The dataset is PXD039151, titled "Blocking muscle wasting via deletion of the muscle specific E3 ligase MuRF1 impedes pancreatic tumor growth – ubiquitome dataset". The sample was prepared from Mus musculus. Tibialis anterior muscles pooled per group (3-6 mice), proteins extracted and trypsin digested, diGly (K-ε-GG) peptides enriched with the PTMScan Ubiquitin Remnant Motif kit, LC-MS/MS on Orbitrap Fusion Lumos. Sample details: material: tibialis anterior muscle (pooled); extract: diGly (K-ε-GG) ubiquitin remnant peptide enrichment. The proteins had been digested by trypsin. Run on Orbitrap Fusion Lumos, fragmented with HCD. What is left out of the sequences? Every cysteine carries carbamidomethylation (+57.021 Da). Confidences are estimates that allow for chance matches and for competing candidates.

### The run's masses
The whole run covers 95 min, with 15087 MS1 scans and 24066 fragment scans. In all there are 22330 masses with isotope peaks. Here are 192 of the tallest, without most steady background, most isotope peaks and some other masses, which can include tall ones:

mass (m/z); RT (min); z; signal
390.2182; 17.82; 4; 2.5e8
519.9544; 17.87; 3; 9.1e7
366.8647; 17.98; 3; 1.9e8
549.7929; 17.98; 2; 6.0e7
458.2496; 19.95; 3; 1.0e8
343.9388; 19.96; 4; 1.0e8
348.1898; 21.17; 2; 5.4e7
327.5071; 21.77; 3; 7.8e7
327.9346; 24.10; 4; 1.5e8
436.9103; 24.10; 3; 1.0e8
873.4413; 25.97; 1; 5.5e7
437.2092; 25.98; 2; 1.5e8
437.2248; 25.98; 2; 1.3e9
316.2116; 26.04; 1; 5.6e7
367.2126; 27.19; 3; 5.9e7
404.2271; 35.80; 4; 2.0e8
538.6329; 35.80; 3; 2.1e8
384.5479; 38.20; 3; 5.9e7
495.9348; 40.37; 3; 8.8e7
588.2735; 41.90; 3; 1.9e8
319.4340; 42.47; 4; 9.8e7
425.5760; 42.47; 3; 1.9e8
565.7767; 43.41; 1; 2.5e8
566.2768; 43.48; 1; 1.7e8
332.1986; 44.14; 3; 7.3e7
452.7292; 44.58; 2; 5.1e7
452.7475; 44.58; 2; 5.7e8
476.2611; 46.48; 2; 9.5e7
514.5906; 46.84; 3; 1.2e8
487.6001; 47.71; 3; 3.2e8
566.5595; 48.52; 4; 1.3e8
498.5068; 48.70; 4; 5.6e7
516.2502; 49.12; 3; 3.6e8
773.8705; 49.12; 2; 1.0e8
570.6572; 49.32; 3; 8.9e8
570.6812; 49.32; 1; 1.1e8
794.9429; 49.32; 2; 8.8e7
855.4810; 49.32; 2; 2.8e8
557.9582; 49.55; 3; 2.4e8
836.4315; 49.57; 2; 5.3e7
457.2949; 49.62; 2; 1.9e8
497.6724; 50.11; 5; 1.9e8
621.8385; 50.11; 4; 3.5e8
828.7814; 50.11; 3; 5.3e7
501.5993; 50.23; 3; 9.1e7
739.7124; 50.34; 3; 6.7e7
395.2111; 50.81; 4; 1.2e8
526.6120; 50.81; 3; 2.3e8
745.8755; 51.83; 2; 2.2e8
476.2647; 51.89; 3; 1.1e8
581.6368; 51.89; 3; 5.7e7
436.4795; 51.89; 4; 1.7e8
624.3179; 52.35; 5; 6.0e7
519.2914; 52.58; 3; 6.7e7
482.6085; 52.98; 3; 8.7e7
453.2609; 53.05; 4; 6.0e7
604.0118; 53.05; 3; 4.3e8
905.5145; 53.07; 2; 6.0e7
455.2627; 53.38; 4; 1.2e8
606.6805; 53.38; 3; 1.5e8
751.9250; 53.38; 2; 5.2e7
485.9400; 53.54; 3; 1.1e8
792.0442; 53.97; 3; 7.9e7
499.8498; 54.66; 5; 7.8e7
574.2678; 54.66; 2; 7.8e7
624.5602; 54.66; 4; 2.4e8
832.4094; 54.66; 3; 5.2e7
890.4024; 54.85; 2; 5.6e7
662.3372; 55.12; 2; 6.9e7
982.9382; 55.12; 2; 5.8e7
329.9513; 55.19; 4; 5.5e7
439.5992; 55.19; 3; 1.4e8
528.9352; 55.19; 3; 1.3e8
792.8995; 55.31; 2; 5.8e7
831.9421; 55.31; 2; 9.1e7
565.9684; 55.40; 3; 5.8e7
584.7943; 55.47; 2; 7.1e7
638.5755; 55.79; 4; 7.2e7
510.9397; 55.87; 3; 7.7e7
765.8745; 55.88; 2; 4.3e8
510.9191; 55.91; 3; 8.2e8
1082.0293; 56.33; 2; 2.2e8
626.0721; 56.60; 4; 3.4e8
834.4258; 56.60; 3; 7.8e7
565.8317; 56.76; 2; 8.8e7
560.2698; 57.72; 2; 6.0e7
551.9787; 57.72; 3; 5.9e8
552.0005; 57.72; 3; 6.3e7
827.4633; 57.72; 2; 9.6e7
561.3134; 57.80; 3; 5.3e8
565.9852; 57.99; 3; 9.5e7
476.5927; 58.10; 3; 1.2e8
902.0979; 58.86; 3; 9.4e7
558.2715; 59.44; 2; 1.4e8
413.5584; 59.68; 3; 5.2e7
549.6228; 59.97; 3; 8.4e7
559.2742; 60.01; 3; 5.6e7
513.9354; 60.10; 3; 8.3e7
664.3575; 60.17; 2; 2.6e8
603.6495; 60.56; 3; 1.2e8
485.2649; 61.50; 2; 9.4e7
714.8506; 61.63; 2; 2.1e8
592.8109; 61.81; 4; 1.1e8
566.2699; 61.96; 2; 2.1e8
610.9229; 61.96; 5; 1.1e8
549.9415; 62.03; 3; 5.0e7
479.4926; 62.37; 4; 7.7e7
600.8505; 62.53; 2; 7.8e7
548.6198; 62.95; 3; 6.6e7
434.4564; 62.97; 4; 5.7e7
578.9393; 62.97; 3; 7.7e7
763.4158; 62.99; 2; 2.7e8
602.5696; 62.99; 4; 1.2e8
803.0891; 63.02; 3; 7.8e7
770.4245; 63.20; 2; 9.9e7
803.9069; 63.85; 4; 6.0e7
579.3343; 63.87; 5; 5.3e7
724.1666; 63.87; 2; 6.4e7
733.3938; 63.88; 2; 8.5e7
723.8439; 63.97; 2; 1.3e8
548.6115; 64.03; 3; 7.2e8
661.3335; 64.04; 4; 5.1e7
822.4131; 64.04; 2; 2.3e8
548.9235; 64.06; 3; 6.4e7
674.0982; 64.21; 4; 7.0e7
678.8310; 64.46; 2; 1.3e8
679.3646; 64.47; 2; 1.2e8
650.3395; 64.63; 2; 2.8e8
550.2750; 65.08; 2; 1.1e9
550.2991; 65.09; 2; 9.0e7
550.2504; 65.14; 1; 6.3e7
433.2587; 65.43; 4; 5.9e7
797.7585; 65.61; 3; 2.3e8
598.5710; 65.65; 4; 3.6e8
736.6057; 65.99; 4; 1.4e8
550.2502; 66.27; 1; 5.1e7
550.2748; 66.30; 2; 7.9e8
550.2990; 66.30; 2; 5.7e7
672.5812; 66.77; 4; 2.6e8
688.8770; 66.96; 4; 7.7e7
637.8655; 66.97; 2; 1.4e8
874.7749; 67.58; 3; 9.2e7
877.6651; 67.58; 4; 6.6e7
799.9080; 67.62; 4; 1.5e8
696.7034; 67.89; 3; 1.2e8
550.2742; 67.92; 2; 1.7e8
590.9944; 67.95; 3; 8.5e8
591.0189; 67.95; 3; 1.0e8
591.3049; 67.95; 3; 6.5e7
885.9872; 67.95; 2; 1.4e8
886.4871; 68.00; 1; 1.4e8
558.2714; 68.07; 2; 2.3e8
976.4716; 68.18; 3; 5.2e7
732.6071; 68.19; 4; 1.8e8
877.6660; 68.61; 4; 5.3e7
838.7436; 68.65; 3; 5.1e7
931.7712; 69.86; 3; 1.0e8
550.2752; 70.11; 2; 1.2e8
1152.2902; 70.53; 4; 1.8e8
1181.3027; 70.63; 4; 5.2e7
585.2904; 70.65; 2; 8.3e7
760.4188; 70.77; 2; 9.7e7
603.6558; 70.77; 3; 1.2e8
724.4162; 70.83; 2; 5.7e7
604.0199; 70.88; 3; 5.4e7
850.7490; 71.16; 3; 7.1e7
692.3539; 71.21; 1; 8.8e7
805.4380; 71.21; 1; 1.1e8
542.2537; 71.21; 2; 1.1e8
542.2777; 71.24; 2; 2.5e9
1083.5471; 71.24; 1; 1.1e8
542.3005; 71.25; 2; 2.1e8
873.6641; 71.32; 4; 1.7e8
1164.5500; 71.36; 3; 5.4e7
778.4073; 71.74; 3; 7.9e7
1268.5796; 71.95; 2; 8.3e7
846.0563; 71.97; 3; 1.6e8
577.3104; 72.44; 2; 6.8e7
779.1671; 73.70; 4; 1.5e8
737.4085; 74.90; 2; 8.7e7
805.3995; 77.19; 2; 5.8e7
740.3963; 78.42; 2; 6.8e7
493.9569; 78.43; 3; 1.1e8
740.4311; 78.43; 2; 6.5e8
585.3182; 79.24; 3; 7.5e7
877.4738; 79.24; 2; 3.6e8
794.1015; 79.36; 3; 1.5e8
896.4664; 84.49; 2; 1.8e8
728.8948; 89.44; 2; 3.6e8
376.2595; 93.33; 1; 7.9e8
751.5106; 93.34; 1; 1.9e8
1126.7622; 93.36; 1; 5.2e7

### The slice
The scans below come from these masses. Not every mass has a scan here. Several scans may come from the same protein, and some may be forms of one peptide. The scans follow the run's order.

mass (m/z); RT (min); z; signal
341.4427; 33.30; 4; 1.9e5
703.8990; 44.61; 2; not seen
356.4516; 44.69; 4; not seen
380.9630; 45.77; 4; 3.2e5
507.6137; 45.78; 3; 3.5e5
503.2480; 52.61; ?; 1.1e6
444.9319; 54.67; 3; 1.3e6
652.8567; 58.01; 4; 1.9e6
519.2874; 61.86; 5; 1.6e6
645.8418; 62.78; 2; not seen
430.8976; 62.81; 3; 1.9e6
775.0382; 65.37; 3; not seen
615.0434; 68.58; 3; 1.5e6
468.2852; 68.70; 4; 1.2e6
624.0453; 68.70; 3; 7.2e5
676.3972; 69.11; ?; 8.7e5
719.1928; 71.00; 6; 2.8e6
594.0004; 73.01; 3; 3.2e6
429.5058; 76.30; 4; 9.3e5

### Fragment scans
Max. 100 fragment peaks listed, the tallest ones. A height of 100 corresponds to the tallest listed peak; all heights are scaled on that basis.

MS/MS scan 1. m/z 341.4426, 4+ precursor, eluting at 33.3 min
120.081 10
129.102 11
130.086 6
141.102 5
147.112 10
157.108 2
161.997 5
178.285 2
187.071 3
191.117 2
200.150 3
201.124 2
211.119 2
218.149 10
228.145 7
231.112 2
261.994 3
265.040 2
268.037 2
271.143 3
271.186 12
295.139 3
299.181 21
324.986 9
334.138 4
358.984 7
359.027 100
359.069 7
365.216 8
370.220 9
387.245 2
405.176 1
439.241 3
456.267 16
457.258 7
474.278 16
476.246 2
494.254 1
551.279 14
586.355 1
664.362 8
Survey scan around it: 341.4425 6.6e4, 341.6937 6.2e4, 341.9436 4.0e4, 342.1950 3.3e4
Top candidate: RAAASK[+114.0429]LGEFAK [confident, 99%]
Peaks accounted for:
- b3, 299.18
- y5, 551.28
- a3, 271.19
- y1-H2O, 129.10
- Imm-F, 120.08
- y1, 147.11
- y2, 218.15
- b4, 370.22
- y6, 664.36
- y3, 365.22
- b2, 228.15
- y1-NH3, 130.09
- GEF internal, 334.14
- a2, 200.15
- b5-H2O, 439.24
- y2-NH3, 201.12
- b2-NH3, 211.12
- y4-H2O, 476.25
- GEFA internal, 405.18
- y4, 494.25

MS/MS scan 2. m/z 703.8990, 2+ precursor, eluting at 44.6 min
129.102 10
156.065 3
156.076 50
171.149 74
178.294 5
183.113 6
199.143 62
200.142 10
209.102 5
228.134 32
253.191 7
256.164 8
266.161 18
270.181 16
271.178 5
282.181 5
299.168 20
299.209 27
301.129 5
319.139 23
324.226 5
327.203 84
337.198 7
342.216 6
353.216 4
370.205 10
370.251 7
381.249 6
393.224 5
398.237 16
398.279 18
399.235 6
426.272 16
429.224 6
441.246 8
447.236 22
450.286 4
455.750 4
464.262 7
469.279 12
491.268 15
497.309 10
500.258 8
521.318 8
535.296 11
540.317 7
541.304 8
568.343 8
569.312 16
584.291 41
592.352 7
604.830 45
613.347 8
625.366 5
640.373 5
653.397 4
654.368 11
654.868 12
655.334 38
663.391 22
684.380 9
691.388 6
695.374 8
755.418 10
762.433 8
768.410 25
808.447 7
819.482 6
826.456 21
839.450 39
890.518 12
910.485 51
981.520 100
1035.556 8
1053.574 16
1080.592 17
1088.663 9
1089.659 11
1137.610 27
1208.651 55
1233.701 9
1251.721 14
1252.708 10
Top candidate: VVAGVAAALAHKYH [confident, 99%]
Peaks accounted for:
- y9, 981.52
- b4, 327.20
- a2, 171.15
- b2, 199.14
- y12, 1208.65
- y8, 910.49
- y1, 156.08
- y12++, 604.83
- y4, 584.29
- y7, 839.45
- y5, 655.33
- VAG internal, 228.13
- y11, 1137.61
- a4, 299.21
- y6, 768.41
- y2, 319.14
- y3, 447.24
- AGVA internal, 299.17
- HK internal, 266.16
- y10, 1080.59
- b3, 270.18
- b5, 426.27
- y11++, 569.31
- y9++, 491.27
- b13, 1251.72
- y13++ iso1, 654.87
- b12 iso1, 1089.66
- y13++, 654.37
- b6, 497.31
- b13-H2O, 1233.70
- b12, 1088.66
- b7, 568.34
- AAL internal, 256.16
- precursor-NH3++, 695.37
- AHKY internal, 500.26
- AHK internal, 337.20
- y3-H2O, 429.22
- AH internal, 209.10
- ALAH internal, 393.22
- y2-H2O, 301.13
- y8++, 455.75

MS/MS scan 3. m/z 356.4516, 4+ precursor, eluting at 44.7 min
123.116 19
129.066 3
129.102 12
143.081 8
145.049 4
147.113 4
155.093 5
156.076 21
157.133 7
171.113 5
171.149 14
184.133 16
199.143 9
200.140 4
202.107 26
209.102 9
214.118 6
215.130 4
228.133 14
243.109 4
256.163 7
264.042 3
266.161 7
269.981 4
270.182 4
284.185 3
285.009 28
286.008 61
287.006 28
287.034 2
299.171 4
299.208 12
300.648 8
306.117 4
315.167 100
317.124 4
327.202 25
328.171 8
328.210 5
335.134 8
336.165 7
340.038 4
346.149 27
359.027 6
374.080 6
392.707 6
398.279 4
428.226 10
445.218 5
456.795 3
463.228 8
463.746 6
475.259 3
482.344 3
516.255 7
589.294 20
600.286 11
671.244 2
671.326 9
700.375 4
Relative to scan 2, this peptide measures about 15.99 Da heavier. The peaks in common include scan 2's b2, b3 and b4. Shifted by that mass, divided by the ion's charge: scan 2's y2 to 335.13, y3 to 463.23, y4 to 600.29, y5 to 671.33, y8++ to 463.75.
Top candidate: VVAGVAAALAHKYH[+15.9949] [possible, 55%]
Peaks accounted for:
- b4, 327.20
- a2, 171.15
- a4, 299.21
- y4, 600.29
- y7++, 428.23
- b2, 199.14
- y5, 671.33
- y2, 335.13
- y4++, 300.65
- y3, 463.23
- y5++, 336.17
- y6++, 392.71
- y8++, 463.75
- y3-H2O, 445.22
- y2-H2O, 317.12
- b3, 270.18

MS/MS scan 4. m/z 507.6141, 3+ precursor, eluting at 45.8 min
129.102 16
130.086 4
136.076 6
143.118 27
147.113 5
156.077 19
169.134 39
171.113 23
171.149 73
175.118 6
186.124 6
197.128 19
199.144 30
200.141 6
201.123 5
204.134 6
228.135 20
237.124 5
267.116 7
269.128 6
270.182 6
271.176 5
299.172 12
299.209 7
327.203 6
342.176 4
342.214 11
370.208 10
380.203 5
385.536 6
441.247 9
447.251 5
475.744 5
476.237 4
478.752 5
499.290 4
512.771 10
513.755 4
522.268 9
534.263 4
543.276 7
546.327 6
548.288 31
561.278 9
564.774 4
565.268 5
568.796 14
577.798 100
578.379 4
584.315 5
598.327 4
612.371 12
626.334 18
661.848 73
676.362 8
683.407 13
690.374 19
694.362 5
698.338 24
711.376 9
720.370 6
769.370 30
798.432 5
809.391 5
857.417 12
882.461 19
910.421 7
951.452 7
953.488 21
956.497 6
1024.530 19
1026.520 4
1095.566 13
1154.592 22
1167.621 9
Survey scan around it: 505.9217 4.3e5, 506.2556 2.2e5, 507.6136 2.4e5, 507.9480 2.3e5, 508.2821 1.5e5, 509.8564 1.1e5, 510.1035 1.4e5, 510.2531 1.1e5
Relative to scan 2, the neutral mass is about 114.04 Da heavier. The peaks in common include scan 2's b2, b3, b4 and y1. Shifted by that mass: that scan's y3 to 561.28, y4 to 698.34, y5 to 769.37, y6 to 882.46, y7 to 953.49.
Top candidate: VVAGVAAALAHK[+114.0429]YH [confident, 99%]
Peaks accounted for:
- a2, 171.15
- y12++, 661.85
- y9++, 548.29
- y5, 769.37
- b2, 199.14
- VA-CO internal, 143.12
- y4, 698.34
- VA internal, 171.11
- y7, 953.49
- VAG internal, 228.14
- y6, 882.46
- y1, 156.08
- y8, 1024.53
- y11++, 626.33
- y9, 1095.57
- AGVA internal, 299.17
- y8++, 512.77
- y13++, 711.38
- y3, 561.28
- a4, 299.21
- b4, 327.20
- Imm-Y, 136.08
- b3, 270.18
- HK[+114.0429] internal, 380.20
Another precursor seems to contribute: KAEIGIAM[+15.9949]GSGTAVAK/3 at m/z 507.28, with y1 147.11, b2 200.14, b5 499.29, y6 546.33, b6 612.37, b7 683.41, y8 690.37

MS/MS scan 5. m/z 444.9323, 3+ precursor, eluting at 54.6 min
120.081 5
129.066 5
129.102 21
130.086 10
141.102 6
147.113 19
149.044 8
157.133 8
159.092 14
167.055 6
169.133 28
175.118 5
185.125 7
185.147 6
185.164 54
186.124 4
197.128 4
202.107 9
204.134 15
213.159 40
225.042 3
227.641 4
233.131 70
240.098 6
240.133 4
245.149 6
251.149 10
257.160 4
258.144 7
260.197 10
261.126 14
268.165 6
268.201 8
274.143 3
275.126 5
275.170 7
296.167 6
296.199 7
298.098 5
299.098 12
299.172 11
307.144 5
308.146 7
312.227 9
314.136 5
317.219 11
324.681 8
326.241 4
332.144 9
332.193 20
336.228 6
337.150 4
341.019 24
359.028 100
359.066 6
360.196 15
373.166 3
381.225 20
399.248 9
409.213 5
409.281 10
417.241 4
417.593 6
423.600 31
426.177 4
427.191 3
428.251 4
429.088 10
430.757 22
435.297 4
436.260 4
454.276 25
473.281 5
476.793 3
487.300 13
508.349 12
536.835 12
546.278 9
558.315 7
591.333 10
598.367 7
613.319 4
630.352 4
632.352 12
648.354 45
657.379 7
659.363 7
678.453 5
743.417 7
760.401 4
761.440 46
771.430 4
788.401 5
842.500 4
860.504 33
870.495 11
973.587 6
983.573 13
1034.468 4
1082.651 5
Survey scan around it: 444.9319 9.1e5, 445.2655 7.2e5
Top candidate: M[+15.9949]IVIVLGHHLGK [confident, 99%]
Peaks accounted for:
- a2, 233.13
- y7, 761.44
- y6, 648.35
- y8, 860.50
- precursor-CH4SO+++, 423.60
- y4, 454.28
- y8++, 430.76
- y1-H2O, 129.10
- y7++, 381.23
- y1, 147.11
- y2, 204.13
- b3, 360.20
- b2, 261.13
- y9++, 487.30
- b5-CH4SO, 508.35
- y10++, 536.84
- y3, 317.22
- y1-NH3, 130.09
- b4-CH4SO, 409.28
- y5, 591.33
- GHH internal, 332.14
- VIV internal, 312.23
- y6++, 324.68
- y9, 973.59
- y5++, 296.17
- b7-CH4SO, 678.45
- b4, 473.28
- y2-H2O, 186.12
- y4++, 227.64
- IVI internal, 326.24
- b2-CH4SO, 197.13

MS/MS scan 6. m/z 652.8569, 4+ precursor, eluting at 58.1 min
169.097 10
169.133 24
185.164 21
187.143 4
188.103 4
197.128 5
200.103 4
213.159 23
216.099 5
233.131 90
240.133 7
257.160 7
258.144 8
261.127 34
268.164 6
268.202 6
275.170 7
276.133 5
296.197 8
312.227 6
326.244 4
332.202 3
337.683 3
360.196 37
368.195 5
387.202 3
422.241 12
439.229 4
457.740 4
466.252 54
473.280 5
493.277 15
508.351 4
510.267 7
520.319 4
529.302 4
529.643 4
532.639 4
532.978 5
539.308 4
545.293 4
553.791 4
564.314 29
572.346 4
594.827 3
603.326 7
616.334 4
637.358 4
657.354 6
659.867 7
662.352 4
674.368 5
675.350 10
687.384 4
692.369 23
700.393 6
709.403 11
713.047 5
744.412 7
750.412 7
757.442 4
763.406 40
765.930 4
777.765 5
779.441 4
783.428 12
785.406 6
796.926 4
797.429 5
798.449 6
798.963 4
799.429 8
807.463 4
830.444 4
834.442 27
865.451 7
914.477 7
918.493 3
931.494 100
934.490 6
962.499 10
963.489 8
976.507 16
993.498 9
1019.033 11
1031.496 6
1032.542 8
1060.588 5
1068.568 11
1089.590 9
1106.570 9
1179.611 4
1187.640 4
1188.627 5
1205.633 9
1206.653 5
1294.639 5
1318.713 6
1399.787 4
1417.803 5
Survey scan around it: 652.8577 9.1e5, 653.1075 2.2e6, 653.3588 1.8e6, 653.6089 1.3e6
Relative to scan 5, the neutral mass is about 1275.62 Da heavier. The peaks in common include that scan's b2, b3 and b4. Shifted by that mass, divided by the ion's charge: that scan's y4++ to 865.45 (y16++ here), y6++ to 962.50 (y18++ here), y7++ to 1019.03 (y19++ here), y8++ to 1068.57 (y20++ here).
Top candidate: M[+15.9949]IVIVLGHHLGKDFTPAAQAAFQK [confident, 99%]
Peaks accounted for:
- y9, 931.49
- a2, 233.13
- y9++, 466.25
- y7, 763.41
- b3, 360.20
- b2, 261.13
- y5, 564.31
- y8, 834.44
- IV internal, 213.16
- y6, 692.37
- IV-CO internal, 185.16
- y4, 493.28
- y3, 422.24
- y22+++, 783.43
- y20++, 1068.57
- y19++, 1019.03
- y6-NH3, 675.35
- PA internal, 169.10
- y18++, 962.50
- b3-CH4SO, 296.20
- y10, 1032.54
- y2-NH3, 258.14
- PAA internal, 240.13
- y21+++, 750.41
- PAAQAA internal, 510.27
- y2-H2O, 257.16
- y9-NH3, 914.48
- y2, 275.17
- y16++, 865.45
- VIV internal, 312.23
- b2-CH4SO, 197.13
- PAAQ internal, 368.20
- b4, 473.28
- y15++ iso1, 797.43
- y12, 1294.64
- FQ internal, 276.13
- y11, 1179.61
- b5, 572.35
- PAAQA internal, 439.23
- y9-NH3++, 457.74
- AQ internal, 200.10
- y15++, 796.93
- b15-H2O++, 830.44
- IVI internal, 326.24
- b5-CH4SO, 508.35
- a3, 332.20

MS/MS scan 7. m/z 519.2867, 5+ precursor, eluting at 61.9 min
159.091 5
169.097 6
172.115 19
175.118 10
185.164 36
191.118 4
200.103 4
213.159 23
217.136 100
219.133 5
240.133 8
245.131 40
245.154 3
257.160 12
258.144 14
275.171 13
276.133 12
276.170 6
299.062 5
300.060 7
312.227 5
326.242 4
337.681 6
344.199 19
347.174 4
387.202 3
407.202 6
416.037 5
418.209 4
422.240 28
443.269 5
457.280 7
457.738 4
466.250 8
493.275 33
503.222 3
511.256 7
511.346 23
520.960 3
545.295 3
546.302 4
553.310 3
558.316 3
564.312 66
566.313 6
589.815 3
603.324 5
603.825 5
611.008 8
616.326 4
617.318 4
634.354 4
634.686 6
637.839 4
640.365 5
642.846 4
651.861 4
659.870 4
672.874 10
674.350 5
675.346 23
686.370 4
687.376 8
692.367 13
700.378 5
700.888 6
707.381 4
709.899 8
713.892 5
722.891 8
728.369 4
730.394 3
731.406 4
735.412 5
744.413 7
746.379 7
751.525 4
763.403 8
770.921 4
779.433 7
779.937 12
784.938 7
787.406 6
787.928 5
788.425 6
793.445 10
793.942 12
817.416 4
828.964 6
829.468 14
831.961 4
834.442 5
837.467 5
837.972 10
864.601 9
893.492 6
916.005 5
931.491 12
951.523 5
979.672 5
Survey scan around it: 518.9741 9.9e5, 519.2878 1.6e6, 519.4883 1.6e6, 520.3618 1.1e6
Relative to scan 6, the neutral mass is about 16.00 Da lighter. Shared peaks include that scan's y3, y4, y5, y6, y7, y8, y9 and y9++. Shifted by that mass: scan 6's b2 to 245.13, b3 to 344.20, b4 to 457.28.
Top candidate: MIVIVLGHHLGKDFTPAAQAAFQK [confident, 99%]
Peaks accounted for:
- a2, 217.14
- y5, 564.31
- b2, 245.13
- IV-CO internal, 185.16
- y4, 493.28
- y3, 422.24
- y6-NH3, 675.35
- IV internal, 213.16
- b3, 344.20
- y2-NH3, 258.14
- y2, 275.17
- y6, 692.37
- y9, 931.49
- y2-H2O, 257.16
- FQ internal, 276.13
- PAA internal, 240.13
- y9++, 466.25
- y7, 763.40
- y7-NH3, 746.38
- b4, 457.28
- y15-H2O++ iso1, 788.43
- PA internal, 169.10
- b18+++ iso1, 634.69
- VIV internal, 312.23
- y8, 834.44
- y15-H2O++, 787.93
- y8-NH3, 817.42
- b18+++, 634.35
- IVI internal, 326.24
- AQ internal, 200.10
- y9-NH3++, 457.74
- QAAF internal, 418.21
- b14+++, 520.96

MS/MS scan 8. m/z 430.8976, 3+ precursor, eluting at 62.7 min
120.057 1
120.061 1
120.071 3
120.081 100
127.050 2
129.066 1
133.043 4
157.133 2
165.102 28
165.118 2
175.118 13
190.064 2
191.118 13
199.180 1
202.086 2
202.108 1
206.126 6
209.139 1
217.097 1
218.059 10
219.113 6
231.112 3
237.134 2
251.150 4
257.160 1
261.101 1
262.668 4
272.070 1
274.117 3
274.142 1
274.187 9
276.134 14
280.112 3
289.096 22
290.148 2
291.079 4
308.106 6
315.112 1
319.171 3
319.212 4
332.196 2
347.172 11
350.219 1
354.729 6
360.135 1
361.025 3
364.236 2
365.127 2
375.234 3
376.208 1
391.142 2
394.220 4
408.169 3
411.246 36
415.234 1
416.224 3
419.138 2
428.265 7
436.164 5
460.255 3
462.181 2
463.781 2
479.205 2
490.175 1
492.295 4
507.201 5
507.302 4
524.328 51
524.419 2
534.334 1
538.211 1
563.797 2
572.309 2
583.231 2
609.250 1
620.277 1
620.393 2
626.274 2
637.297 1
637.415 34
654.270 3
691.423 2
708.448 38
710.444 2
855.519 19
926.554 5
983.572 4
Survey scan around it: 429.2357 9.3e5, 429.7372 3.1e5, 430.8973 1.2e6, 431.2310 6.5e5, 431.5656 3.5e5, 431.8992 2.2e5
Top candidate: FCGAFAILHVR [confident, 99%]
Peaks accounted for:
- Imm-F, 120.08
- y4, 524.33
- y6, 708.45
- y3, 411.25
- y5, 637.42
- CGA internal, 289.10
- y7, 855.52
- GAF internal, 276.13
- y1, 175.12
- AF-CO internal, 191.12
- GAFA internal, 347.17
- CG internal, 218.06
- y2, 274.19
- y7++, 428.27
- y3++, 206.13
- AF internal, 219.11
- y6++, 354.73
- b2, 308.11
- b4, 436.16
- y8, 926.55
- y5++, 319.21
- y3-NH3, 394.22
- y9++, 492.30
- y9, 983.57
- LH internal, 251.15
- Imm-C(cam), 133.04
- y4++, 262.67
- y4-NH3, 507.30
- a2, 280.11
- a4, 408.17
- b6, 654.27
- AFA internal, 290.15
- y10-NH3++, 563.80
- y6-NH3, 691.42
- HV internal, 237.13
- y10++, 572.31
- b3, 365.13
- y5-NH3, 620.39
- CG-CO internal, 190.06
- y8++, 463.78
- FAI internal, 332.20
- a6, 626.27
- b5, 583.23
- ILH internal, 364.24
- LHV internal, 350.22
- y2-NH3, 257.16
- HV-CO internal, 209.14
- GA internal, 129.07

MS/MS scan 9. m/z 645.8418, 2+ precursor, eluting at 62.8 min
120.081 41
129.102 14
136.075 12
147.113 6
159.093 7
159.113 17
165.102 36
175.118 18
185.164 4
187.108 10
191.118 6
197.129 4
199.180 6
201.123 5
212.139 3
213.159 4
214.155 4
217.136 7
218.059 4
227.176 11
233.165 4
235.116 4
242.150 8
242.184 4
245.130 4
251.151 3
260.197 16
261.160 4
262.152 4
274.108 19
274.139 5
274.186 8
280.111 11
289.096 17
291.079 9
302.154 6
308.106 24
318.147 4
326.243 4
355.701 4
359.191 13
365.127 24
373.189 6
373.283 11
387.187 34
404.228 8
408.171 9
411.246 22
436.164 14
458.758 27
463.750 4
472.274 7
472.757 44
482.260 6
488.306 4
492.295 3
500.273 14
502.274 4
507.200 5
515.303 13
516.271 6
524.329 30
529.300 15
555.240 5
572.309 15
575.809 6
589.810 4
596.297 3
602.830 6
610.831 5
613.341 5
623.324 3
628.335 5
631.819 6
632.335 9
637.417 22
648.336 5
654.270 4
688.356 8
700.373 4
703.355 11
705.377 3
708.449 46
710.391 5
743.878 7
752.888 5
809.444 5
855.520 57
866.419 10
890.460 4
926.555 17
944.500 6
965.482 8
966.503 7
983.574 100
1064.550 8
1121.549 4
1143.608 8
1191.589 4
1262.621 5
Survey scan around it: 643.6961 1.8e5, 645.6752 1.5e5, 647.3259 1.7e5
Same neutral mass as scan 8, in a different charge state and at about the same time. Shared peaks include scan 8's y4, y5, y6, y7, y8, y9, y9++ and y10++.
Top candidate: FCGAFAILHVR [confident, 99%]
Peaks accounted for:
- y9, 983.57
- y7, 855.52
- y6, 708.45
- Imm-F, 120.08
- y4, 524.33
- b2, 308.11
- b3, 365.13
- y5, 637.42
- y3, 411.25
- y1, 175.12
- CGA internal, 289.10
- y8, 926.56
- y10++, 572.31
- b4, 436.16
- IL internal, 227.18
- a2, 280.11
- a4, 408.17
- y2, 274.19
- y10, 1143.61
- IL-CO internal, 199.18
- CG internal, 218.06
- b6, 654.27
- y9++, 492.30
- LH internal, 251.15
Another precursor seems to contribute: SVMLQIAATELEKEESR/3 at m/z 645.34, with b2 187.11, y2 262.15, b3 318.15, y7 890.46, y10 1191.59, y11 1262.62

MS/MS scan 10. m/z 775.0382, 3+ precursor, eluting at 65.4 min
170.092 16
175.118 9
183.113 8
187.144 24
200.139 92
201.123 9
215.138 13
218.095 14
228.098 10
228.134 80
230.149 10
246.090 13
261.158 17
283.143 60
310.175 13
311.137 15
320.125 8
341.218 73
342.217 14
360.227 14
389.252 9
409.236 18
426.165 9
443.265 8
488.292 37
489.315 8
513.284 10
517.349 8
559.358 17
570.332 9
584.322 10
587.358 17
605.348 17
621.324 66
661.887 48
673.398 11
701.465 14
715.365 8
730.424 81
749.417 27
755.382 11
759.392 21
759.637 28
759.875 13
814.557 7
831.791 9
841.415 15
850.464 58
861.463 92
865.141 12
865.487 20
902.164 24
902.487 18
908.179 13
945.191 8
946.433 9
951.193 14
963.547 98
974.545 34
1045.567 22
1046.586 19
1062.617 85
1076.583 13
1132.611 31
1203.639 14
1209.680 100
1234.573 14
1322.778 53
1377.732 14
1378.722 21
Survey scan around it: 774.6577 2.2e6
Top candidate: YFDSFGDLSSASAIMGNAK[+114.0429]VK picked at isotope +1 [likely, 70%]; YFDSFGDLSSASAIMGNAKVK[+114.0429] picked at isotope +1 [unlikely, 25%]
The peaks do not settle the modification site.
Peaks accounted for under the best match:
- y7, 861.46
- y6, 730.42
- a2, 283.14
- y8, 974.55
- y10, 1132.61
- y9, 1045.57
- y4, 559.36
- b2, 311.14
- y13, 1377.73
- y11, 1203.64
- y5, 673.40
- b3, 426.17
- FGD internal, 320.13

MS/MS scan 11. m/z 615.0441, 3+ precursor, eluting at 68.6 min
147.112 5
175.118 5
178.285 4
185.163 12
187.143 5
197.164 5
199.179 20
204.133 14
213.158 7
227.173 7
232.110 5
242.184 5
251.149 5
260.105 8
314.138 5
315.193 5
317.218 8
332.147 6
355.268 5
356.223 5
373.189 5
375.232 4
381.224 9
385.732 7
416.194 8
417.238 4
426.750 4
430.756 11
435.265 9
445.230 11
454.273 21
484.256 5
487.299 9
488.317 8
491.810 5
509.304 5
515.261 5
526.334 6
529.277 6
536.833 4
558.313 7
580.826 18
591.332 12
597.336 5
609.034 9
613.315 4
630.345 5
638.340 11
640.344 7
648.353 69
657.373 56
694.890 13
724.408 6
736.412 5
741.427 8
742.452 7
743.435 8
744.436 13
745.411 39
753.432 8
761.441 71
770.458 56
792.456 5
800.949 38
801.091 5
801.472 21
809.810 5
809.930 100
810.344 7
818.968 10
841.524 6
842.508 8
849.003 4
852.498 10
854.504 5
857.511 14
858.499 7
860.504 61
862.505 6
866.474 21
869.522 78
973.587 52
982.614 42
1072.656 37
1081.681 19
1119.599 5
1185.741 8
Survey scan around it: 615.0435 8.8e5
Against scan 5, this peptide measures about 510.34 Da heavier. The peaks in common include scan 5's y6, y7, y7++, y8, y8++, y9, y9++ and y10++.
Top candidate: RLLGSMIVIVLGHHLGK [confident, 99%]
Peaks accounted for:
- y7, 761.44
- y6, 648.35
- y8, 860.50
- y9, 973.59
- y10, 1072.66
- y4, 454.27
- y2, 204.13
- y5, 591.33
- LGHH internal, 445.23
- y8++, 430.76
- b8-H2O, 852.50
- y7++, 381.22
- y9++, 487.30
- precursor-H2O+++, 609.03
- y11, 1185.74
- y3, 317.22
- b7-H2O, 753.43
- GHH internal, 332.15
- y1, 147.11
- b16++, 849.00
- y10++, 536.83

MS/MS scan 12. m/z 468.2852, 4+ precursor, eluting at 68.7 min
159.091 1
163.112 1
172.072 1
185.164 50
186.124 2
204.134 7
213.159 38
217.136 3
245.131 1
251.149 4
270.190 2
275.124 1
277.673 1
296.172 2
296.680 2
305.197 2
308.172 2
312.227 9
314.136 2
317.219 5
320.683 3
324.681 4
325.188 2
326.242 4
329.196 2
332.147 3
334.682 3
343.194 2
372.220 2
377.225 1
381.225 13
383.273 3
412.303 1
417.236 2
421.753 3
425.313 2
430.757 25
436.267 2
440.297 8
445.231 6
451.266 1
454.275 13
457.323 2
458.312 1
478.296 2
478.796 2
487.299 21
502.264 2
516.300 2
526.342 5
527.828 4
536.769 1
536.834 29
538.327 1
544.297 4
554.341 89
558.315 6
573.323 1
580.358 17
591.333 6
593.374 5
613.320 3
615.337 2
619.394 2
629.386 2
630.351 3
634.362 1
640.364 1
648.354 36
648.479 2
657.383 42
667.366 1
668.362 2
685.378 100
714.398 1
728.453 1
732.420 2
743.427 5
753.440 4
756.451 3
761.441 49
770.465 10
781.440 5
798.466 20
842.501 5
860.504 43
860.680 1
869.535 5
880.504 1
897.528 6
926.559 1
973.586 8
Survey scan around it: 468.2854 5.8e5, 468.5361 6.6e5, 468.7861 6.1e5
Relative to scan 5, this peptide measures about 537.34 Da heavier. Shared peaks include that scan's y6++, y7, y7++, y8, y8++, y9, y9++ and y10++. Moved by the same mass: that scan's b2 to 798.47 (b7 here), b3 to 897.53 (b8 here).
Top candidate: RLLGNMIVIVLGHHLGK [confident, 99%]
Peaks accounted for:
- b6, 685.38
- b5, 554.34
- IV-CO internal, 185.16
- y7, 761.44
- y8, 860.50
- a6, 657.38
- IV internal, 213.16
- y6, 648.35
- y10++, 536.83
- y8++, 430.76
- y9++, 487.30
- b7, 798.47
- y7++, 381.23
- y4, 454.28
- a7, 770.47
- VIV internal, 312.23
- y9, 973.59
- b4, 440.30
- y2, 204.13
- y5, 591.33
- LGHH internal, 445.23
- b8, 897.53
- a5, 526.34
- b7-NH3, 781.44
- y11++, 593.37
- y3, 317.22
- a8, 869.54
- IVI internal, 326.24
- y6++, 324.68
- HL internal, 251.15
- b3, 383.27
- b6-NH3++, 334.68
- MI-CO internal, 217.14
- GHH internal, 332.15
- b2, 270.19
- b6-NH3, 668.36
- LGH internal, 308.17
- b6++, 343.19
- IVIV internal, 425.31
- y2-H2O, 186.12
- y4-H2O, 436.27
- y5++, 296.17
- b6-H2O, 667.37
- HH internal, 275.12
- b8-NH3, 880.50
- b5++, 277.67
- MI internal, 245.13
- GN internal, 172.07
- a4, 412.30

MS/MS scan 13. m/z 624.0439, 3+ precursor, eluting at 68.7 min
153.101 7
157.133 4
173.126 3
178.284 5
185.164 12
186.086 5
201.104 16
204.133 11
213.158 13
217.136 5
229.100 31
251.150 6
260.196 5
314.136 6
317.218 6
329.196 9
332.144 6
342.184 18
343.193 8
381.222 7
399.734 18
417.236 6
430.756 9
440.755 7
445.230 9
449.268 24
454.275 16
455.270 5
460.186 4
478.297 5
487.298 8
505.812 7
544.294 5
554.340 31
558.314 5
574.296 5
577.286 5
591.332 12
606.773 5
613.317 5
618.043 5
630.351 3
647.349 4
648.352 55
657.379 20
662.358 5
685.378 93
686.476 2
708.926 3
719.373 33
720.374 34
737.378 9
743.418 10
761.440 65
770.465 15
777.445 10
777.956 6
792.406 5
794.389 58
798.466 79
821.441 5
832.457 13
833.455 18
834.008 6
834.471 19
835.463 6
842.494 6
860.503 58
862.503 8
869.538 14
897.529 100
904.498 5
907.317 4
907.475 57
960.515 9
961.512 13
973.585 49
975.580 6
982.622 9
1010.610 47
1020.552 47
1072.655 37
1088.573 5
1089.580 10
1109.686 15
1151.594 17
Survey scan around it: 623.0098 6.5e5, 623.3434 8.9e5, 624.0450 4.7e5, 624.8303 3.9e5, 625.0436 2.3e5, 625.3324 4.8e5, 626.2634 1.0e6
Same neutral mass as scan 12, at another charge and at about the same time. Recurring here: that scan's y5, y6, y7, y7++, y8, y8++, y9 and y9++.
Top candidate: RLLGNMIVIVLGHHLGK [confident, 99%]
Peaks accounted for:
- b8, 897.53
- b6, 685.38
- b7, 798.47
- y7, 761.44
- y8, 860.50
- y6, 648.35
- y9, 973.59
- b9, 1010.61
- y10, 1072.66
- b5, 554.34
- b8++, 449.27
- a6, 657.38
- b7++, 399.73
- y4, 454.28
- a7, 770.47
- b10, 1109.69
- a8, 869.54
- IV internal, 213.16
- y5, 591.33
- IV-CO internal, 185.16
- y2, 204.13
- b14++, 777.45
- LGHH internal, 445.23
- a9, 982.62
- y8++, 430.76
- b16++, 862.50
- y9++, 487.30
- b6++, 343.19
- b8-NH3++, 440.76
- b9++, 505.81
- y7++, 381.22
- y3, 317.22
- GHH internal, 332.14
- HL internal, 251.15
- precursor-H2O+++, 618.04
- b13++, 708.93

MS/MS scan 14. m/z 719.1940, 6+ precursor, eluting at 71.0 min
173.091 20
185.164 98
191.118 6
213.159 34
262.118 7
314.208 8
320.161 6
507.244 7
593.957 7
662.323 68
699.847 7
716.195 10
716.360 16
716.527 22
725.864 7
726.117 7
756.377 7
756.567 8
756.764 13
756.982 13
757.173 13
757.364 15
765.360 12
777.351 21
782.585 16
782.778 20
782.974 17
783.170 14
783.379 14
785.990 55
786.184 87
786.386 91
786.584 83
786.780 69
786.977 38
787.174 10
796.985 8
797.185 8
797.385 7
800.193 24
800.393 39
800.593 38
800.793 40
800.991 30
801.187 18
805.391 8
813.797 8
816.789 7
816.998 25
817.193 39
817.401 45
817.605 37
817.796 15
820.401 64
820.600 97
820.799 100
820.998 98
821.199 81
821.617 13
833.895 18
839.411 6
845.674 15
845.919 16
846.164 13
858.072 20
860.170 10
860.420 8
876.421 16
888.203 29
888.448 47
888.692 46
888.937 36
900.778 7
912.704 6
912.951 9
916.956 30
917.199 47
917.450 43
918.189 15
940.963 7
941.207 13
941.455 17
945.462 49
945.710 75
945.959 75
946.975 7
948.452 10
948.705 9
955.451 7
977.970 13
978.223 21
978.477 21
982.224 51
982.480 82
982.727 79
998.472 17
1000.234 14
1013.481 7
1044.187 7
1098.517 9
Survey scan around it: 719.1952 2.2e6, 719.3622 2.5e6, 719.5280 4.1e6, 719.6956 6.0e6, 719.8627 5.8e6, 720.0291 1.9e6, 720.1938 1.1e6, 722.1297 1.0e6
Top candidate: VITAFNDGLNHLDSLKGTFASLSELHCDKLHVDPENFR [probable, 90%]
Peaks accounted for:
- a2, 185.16
- y15-H2O++, 945.96
- y5, 662.32
- b8-H2O, 800.39
- b2, 213.16
- precursor-NH3^6 iso1, 716.53
- y6, 777.35
- y22+++, 858.07
- y13++, 833.90
- y16++, 998.47
- y7, 876.42
- precursor-NH3^6, 716.36
- y12++, 765.36
- precursor-H2O^6, 716.20
- y18++, 1098.52
- y20+++, 805.39
- b3, 314.21
- y14+++, 593.96
- y23+++, 900.78
- y8, 1013.48
- y8++, 507.24
- y19+++, 756.38

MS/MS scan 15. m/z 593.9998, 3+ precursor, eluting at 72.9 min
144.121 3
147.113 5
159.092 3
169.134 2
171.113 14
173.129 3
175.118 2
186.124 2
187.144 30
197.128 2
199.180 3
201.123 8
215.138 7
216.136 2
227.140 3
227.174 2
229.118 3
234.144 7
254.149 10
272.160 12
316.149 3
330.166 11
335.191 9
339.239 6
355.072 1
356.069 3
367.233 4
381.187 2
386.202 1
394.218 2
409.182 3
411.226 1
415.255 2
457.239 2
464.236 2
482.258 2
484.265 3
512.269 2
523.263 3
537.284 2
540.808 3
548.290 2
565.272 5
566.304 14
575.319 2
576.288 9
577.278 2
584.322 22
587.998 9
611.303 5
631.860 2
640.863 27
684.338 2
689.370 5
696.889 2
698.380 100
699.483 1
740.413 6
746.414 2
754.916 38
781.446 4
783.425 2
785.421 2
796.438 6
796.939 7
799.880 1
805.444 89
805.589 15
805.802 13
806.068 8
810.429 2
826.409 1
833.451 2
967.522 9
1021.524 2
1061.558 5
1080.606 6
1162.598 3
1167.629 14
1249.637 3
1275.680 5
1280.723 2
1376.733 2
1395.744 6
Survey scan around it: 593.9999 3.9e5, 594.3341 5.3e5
Top candidate: no peptide assigned

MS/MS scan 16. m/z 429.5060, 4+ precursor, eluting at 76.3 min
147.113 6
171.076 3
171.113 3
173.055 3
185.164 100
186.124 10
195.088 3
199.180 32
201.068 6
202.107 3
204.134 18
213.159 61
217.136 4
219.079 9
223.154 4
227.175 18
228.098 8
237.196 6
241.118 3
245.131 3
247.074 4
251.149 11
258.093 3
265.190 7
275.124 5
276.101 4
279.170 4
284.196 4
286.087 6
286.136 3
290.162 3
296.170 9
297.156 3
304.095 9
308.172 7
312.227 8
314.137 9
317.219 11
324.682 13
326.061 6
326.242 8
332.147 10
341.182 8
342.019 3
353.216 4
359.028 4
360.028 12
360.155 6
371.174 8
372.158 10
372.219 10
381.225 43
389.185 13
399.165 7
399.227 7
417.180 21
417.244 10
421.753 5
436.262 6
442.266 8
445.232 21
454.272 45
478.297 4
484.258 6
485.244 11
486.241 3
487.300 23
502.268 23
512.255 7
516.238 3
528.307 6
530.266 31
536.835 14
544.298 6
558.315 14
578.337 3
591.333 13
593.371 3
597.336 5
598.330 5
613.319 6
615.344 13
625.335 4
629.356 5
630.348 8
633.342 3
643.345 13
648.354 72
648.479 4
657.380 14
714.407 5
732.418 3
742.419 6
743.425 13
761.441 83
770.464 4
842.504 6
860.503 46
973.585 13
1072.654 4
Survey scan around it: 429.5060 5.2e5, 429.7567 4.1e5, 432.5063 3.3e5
Relative to scan 13, the neutral mass is about 155.11 Da lighter. Shared peaks include that scan's y5, y6, y7, y7++, y8, y9, y9++ and y10. Moved by the same mass: that scan's b5 to 399.23 (b4 here), b6 to 530.27 (b5 here), b7 to 643.35 (b6 here), b8 to 742.42 (b7 here).
Top candidate: LLGN[+0.9840]MIVIVLGHHLGK [confident, 98%]
Peaks accounted for:
- IV-CO internal, 185.16
- y7, 761.44
- y6, 648.35
- IV internal, 213.16
- y8, 860.50
- y4, 454.27
- y7++, 381.23
- a2, 199.18
- b5, 530.27
- a5, 502.27
- y9++, 487.30
- LGN[+0.9840]M internal, 417.18
- LGHH internal, 445.23
- b2, 227.18
- y2, 204.13
- y10++, 536.84
- y6++, 324.68
- y9, 973.59
- y5, 591.33
- b6, 643.35
- y3, 317.22
- HL internal, 251.15
- GHH internal, 332.15
- y2-H2O, 186.12
- GN[+0.9840]M internal, 304.10
- y5++, 296.17
- N[+0.9840]M-CO internal, 219.08
- IVI internal, 326.24
- VIV internal, 312.23
- LGH internal, 308.17
- b4, 399.23
- b5-H2O, 512.26
- N[+0.9840]MI internal, 360.16
- y1, 147.11
- y4-H2O, 436.26
- b7, 742.42
- HH internal, 275.12
- N[+0.9840]M internal, 247.07
- b3, 284.20
- y10, 1072.65
- b6-H2O, 625.34
- MI-CO internal, 217.14
- HL-CO internal, 223.15
- y11++, 593.37
- MI internal, 245.13
- GN[+0.9840] internal, 173.06
- LG internal, 171.11
- GH internal, 195.09

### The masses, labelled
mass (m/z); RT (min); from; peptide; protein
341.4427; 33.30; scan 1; RAAASK[+114.0429]LGEFAK; Ppp2r1a (or a close relative)
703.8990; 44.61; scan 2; VVAGVAAALAHKYH; a variant or close relative of Hbb-b1
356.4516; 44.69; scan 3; VVAGVAAALAHKYH[+15.9949] (uncertain); a variant or close relative of Hbb-b1, if the peptide is right
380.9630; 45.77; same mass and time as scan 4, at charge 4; VVAGVAAALAHK[+114.0429]YH; a variant or close relative of Hbb-b1
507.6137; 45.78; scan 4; VVAGVAAALAHK[+114.0429]YH; a variant or close relative of Hbb-b1
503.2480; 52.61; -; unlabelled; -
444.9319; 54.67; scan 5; M[+15.9949]IVIVLGHHLGK; Hbb-b1 (or a close relative)
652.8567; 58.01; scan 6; M[+15.9949]IVIVLGHHLGKDFTPAAQAAFQK; Hbb-b1 (or a close relative)
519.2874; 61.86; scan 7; MIVIVLGHHLGKDFTPAAQAAFQK; Hbb-b1 (or a close relative)
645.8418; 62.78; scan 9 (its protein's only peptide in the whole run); FCGAFAILHVR; Pgm2l1 (rests on one peptide)
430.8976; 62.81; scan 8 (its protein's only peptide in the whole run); FCGAFAILHVR; Pgm2l1 (rests on one peptide)
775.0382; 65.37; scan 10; YFDSFGDLSSASAIMGNAK[+114.0429]VK picked at isotope +1 (site uncertain); Hbb-b1 (or a close relative)
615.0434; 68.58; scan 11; RLLGSMIVIVLGHHLGK; a variant or close relative of Hbb-b1
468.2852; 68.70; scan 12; RLLGNMIVIVLGHHLGK; Hbb-b1 (or a close relative)
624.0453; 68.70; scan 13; RLLGNMIVIVLGHHLGK; Hbb-b1 (or a close relative)
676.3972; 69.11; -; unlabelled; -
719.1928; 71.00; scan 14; VITAFNDGLNHLDSLKGTFASLSELHCDKLHVDPENFR; Hbb-b1 (or a close relative)
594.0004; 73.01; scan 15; unlabelled; -
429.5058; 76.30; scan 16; LLGN[+0.9840]MIVIVLGHHLGK; Hbb-b1 (or a close relative)

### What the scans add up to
- Scans 2, 4, 5, 6, 7, 10, 11, 12, 13, 14 and 16: 8 peptides of Hemoglobin subunit beta-1 (Hbb-b1, P02088) or of its close relatives. Scan 3 may belong here too.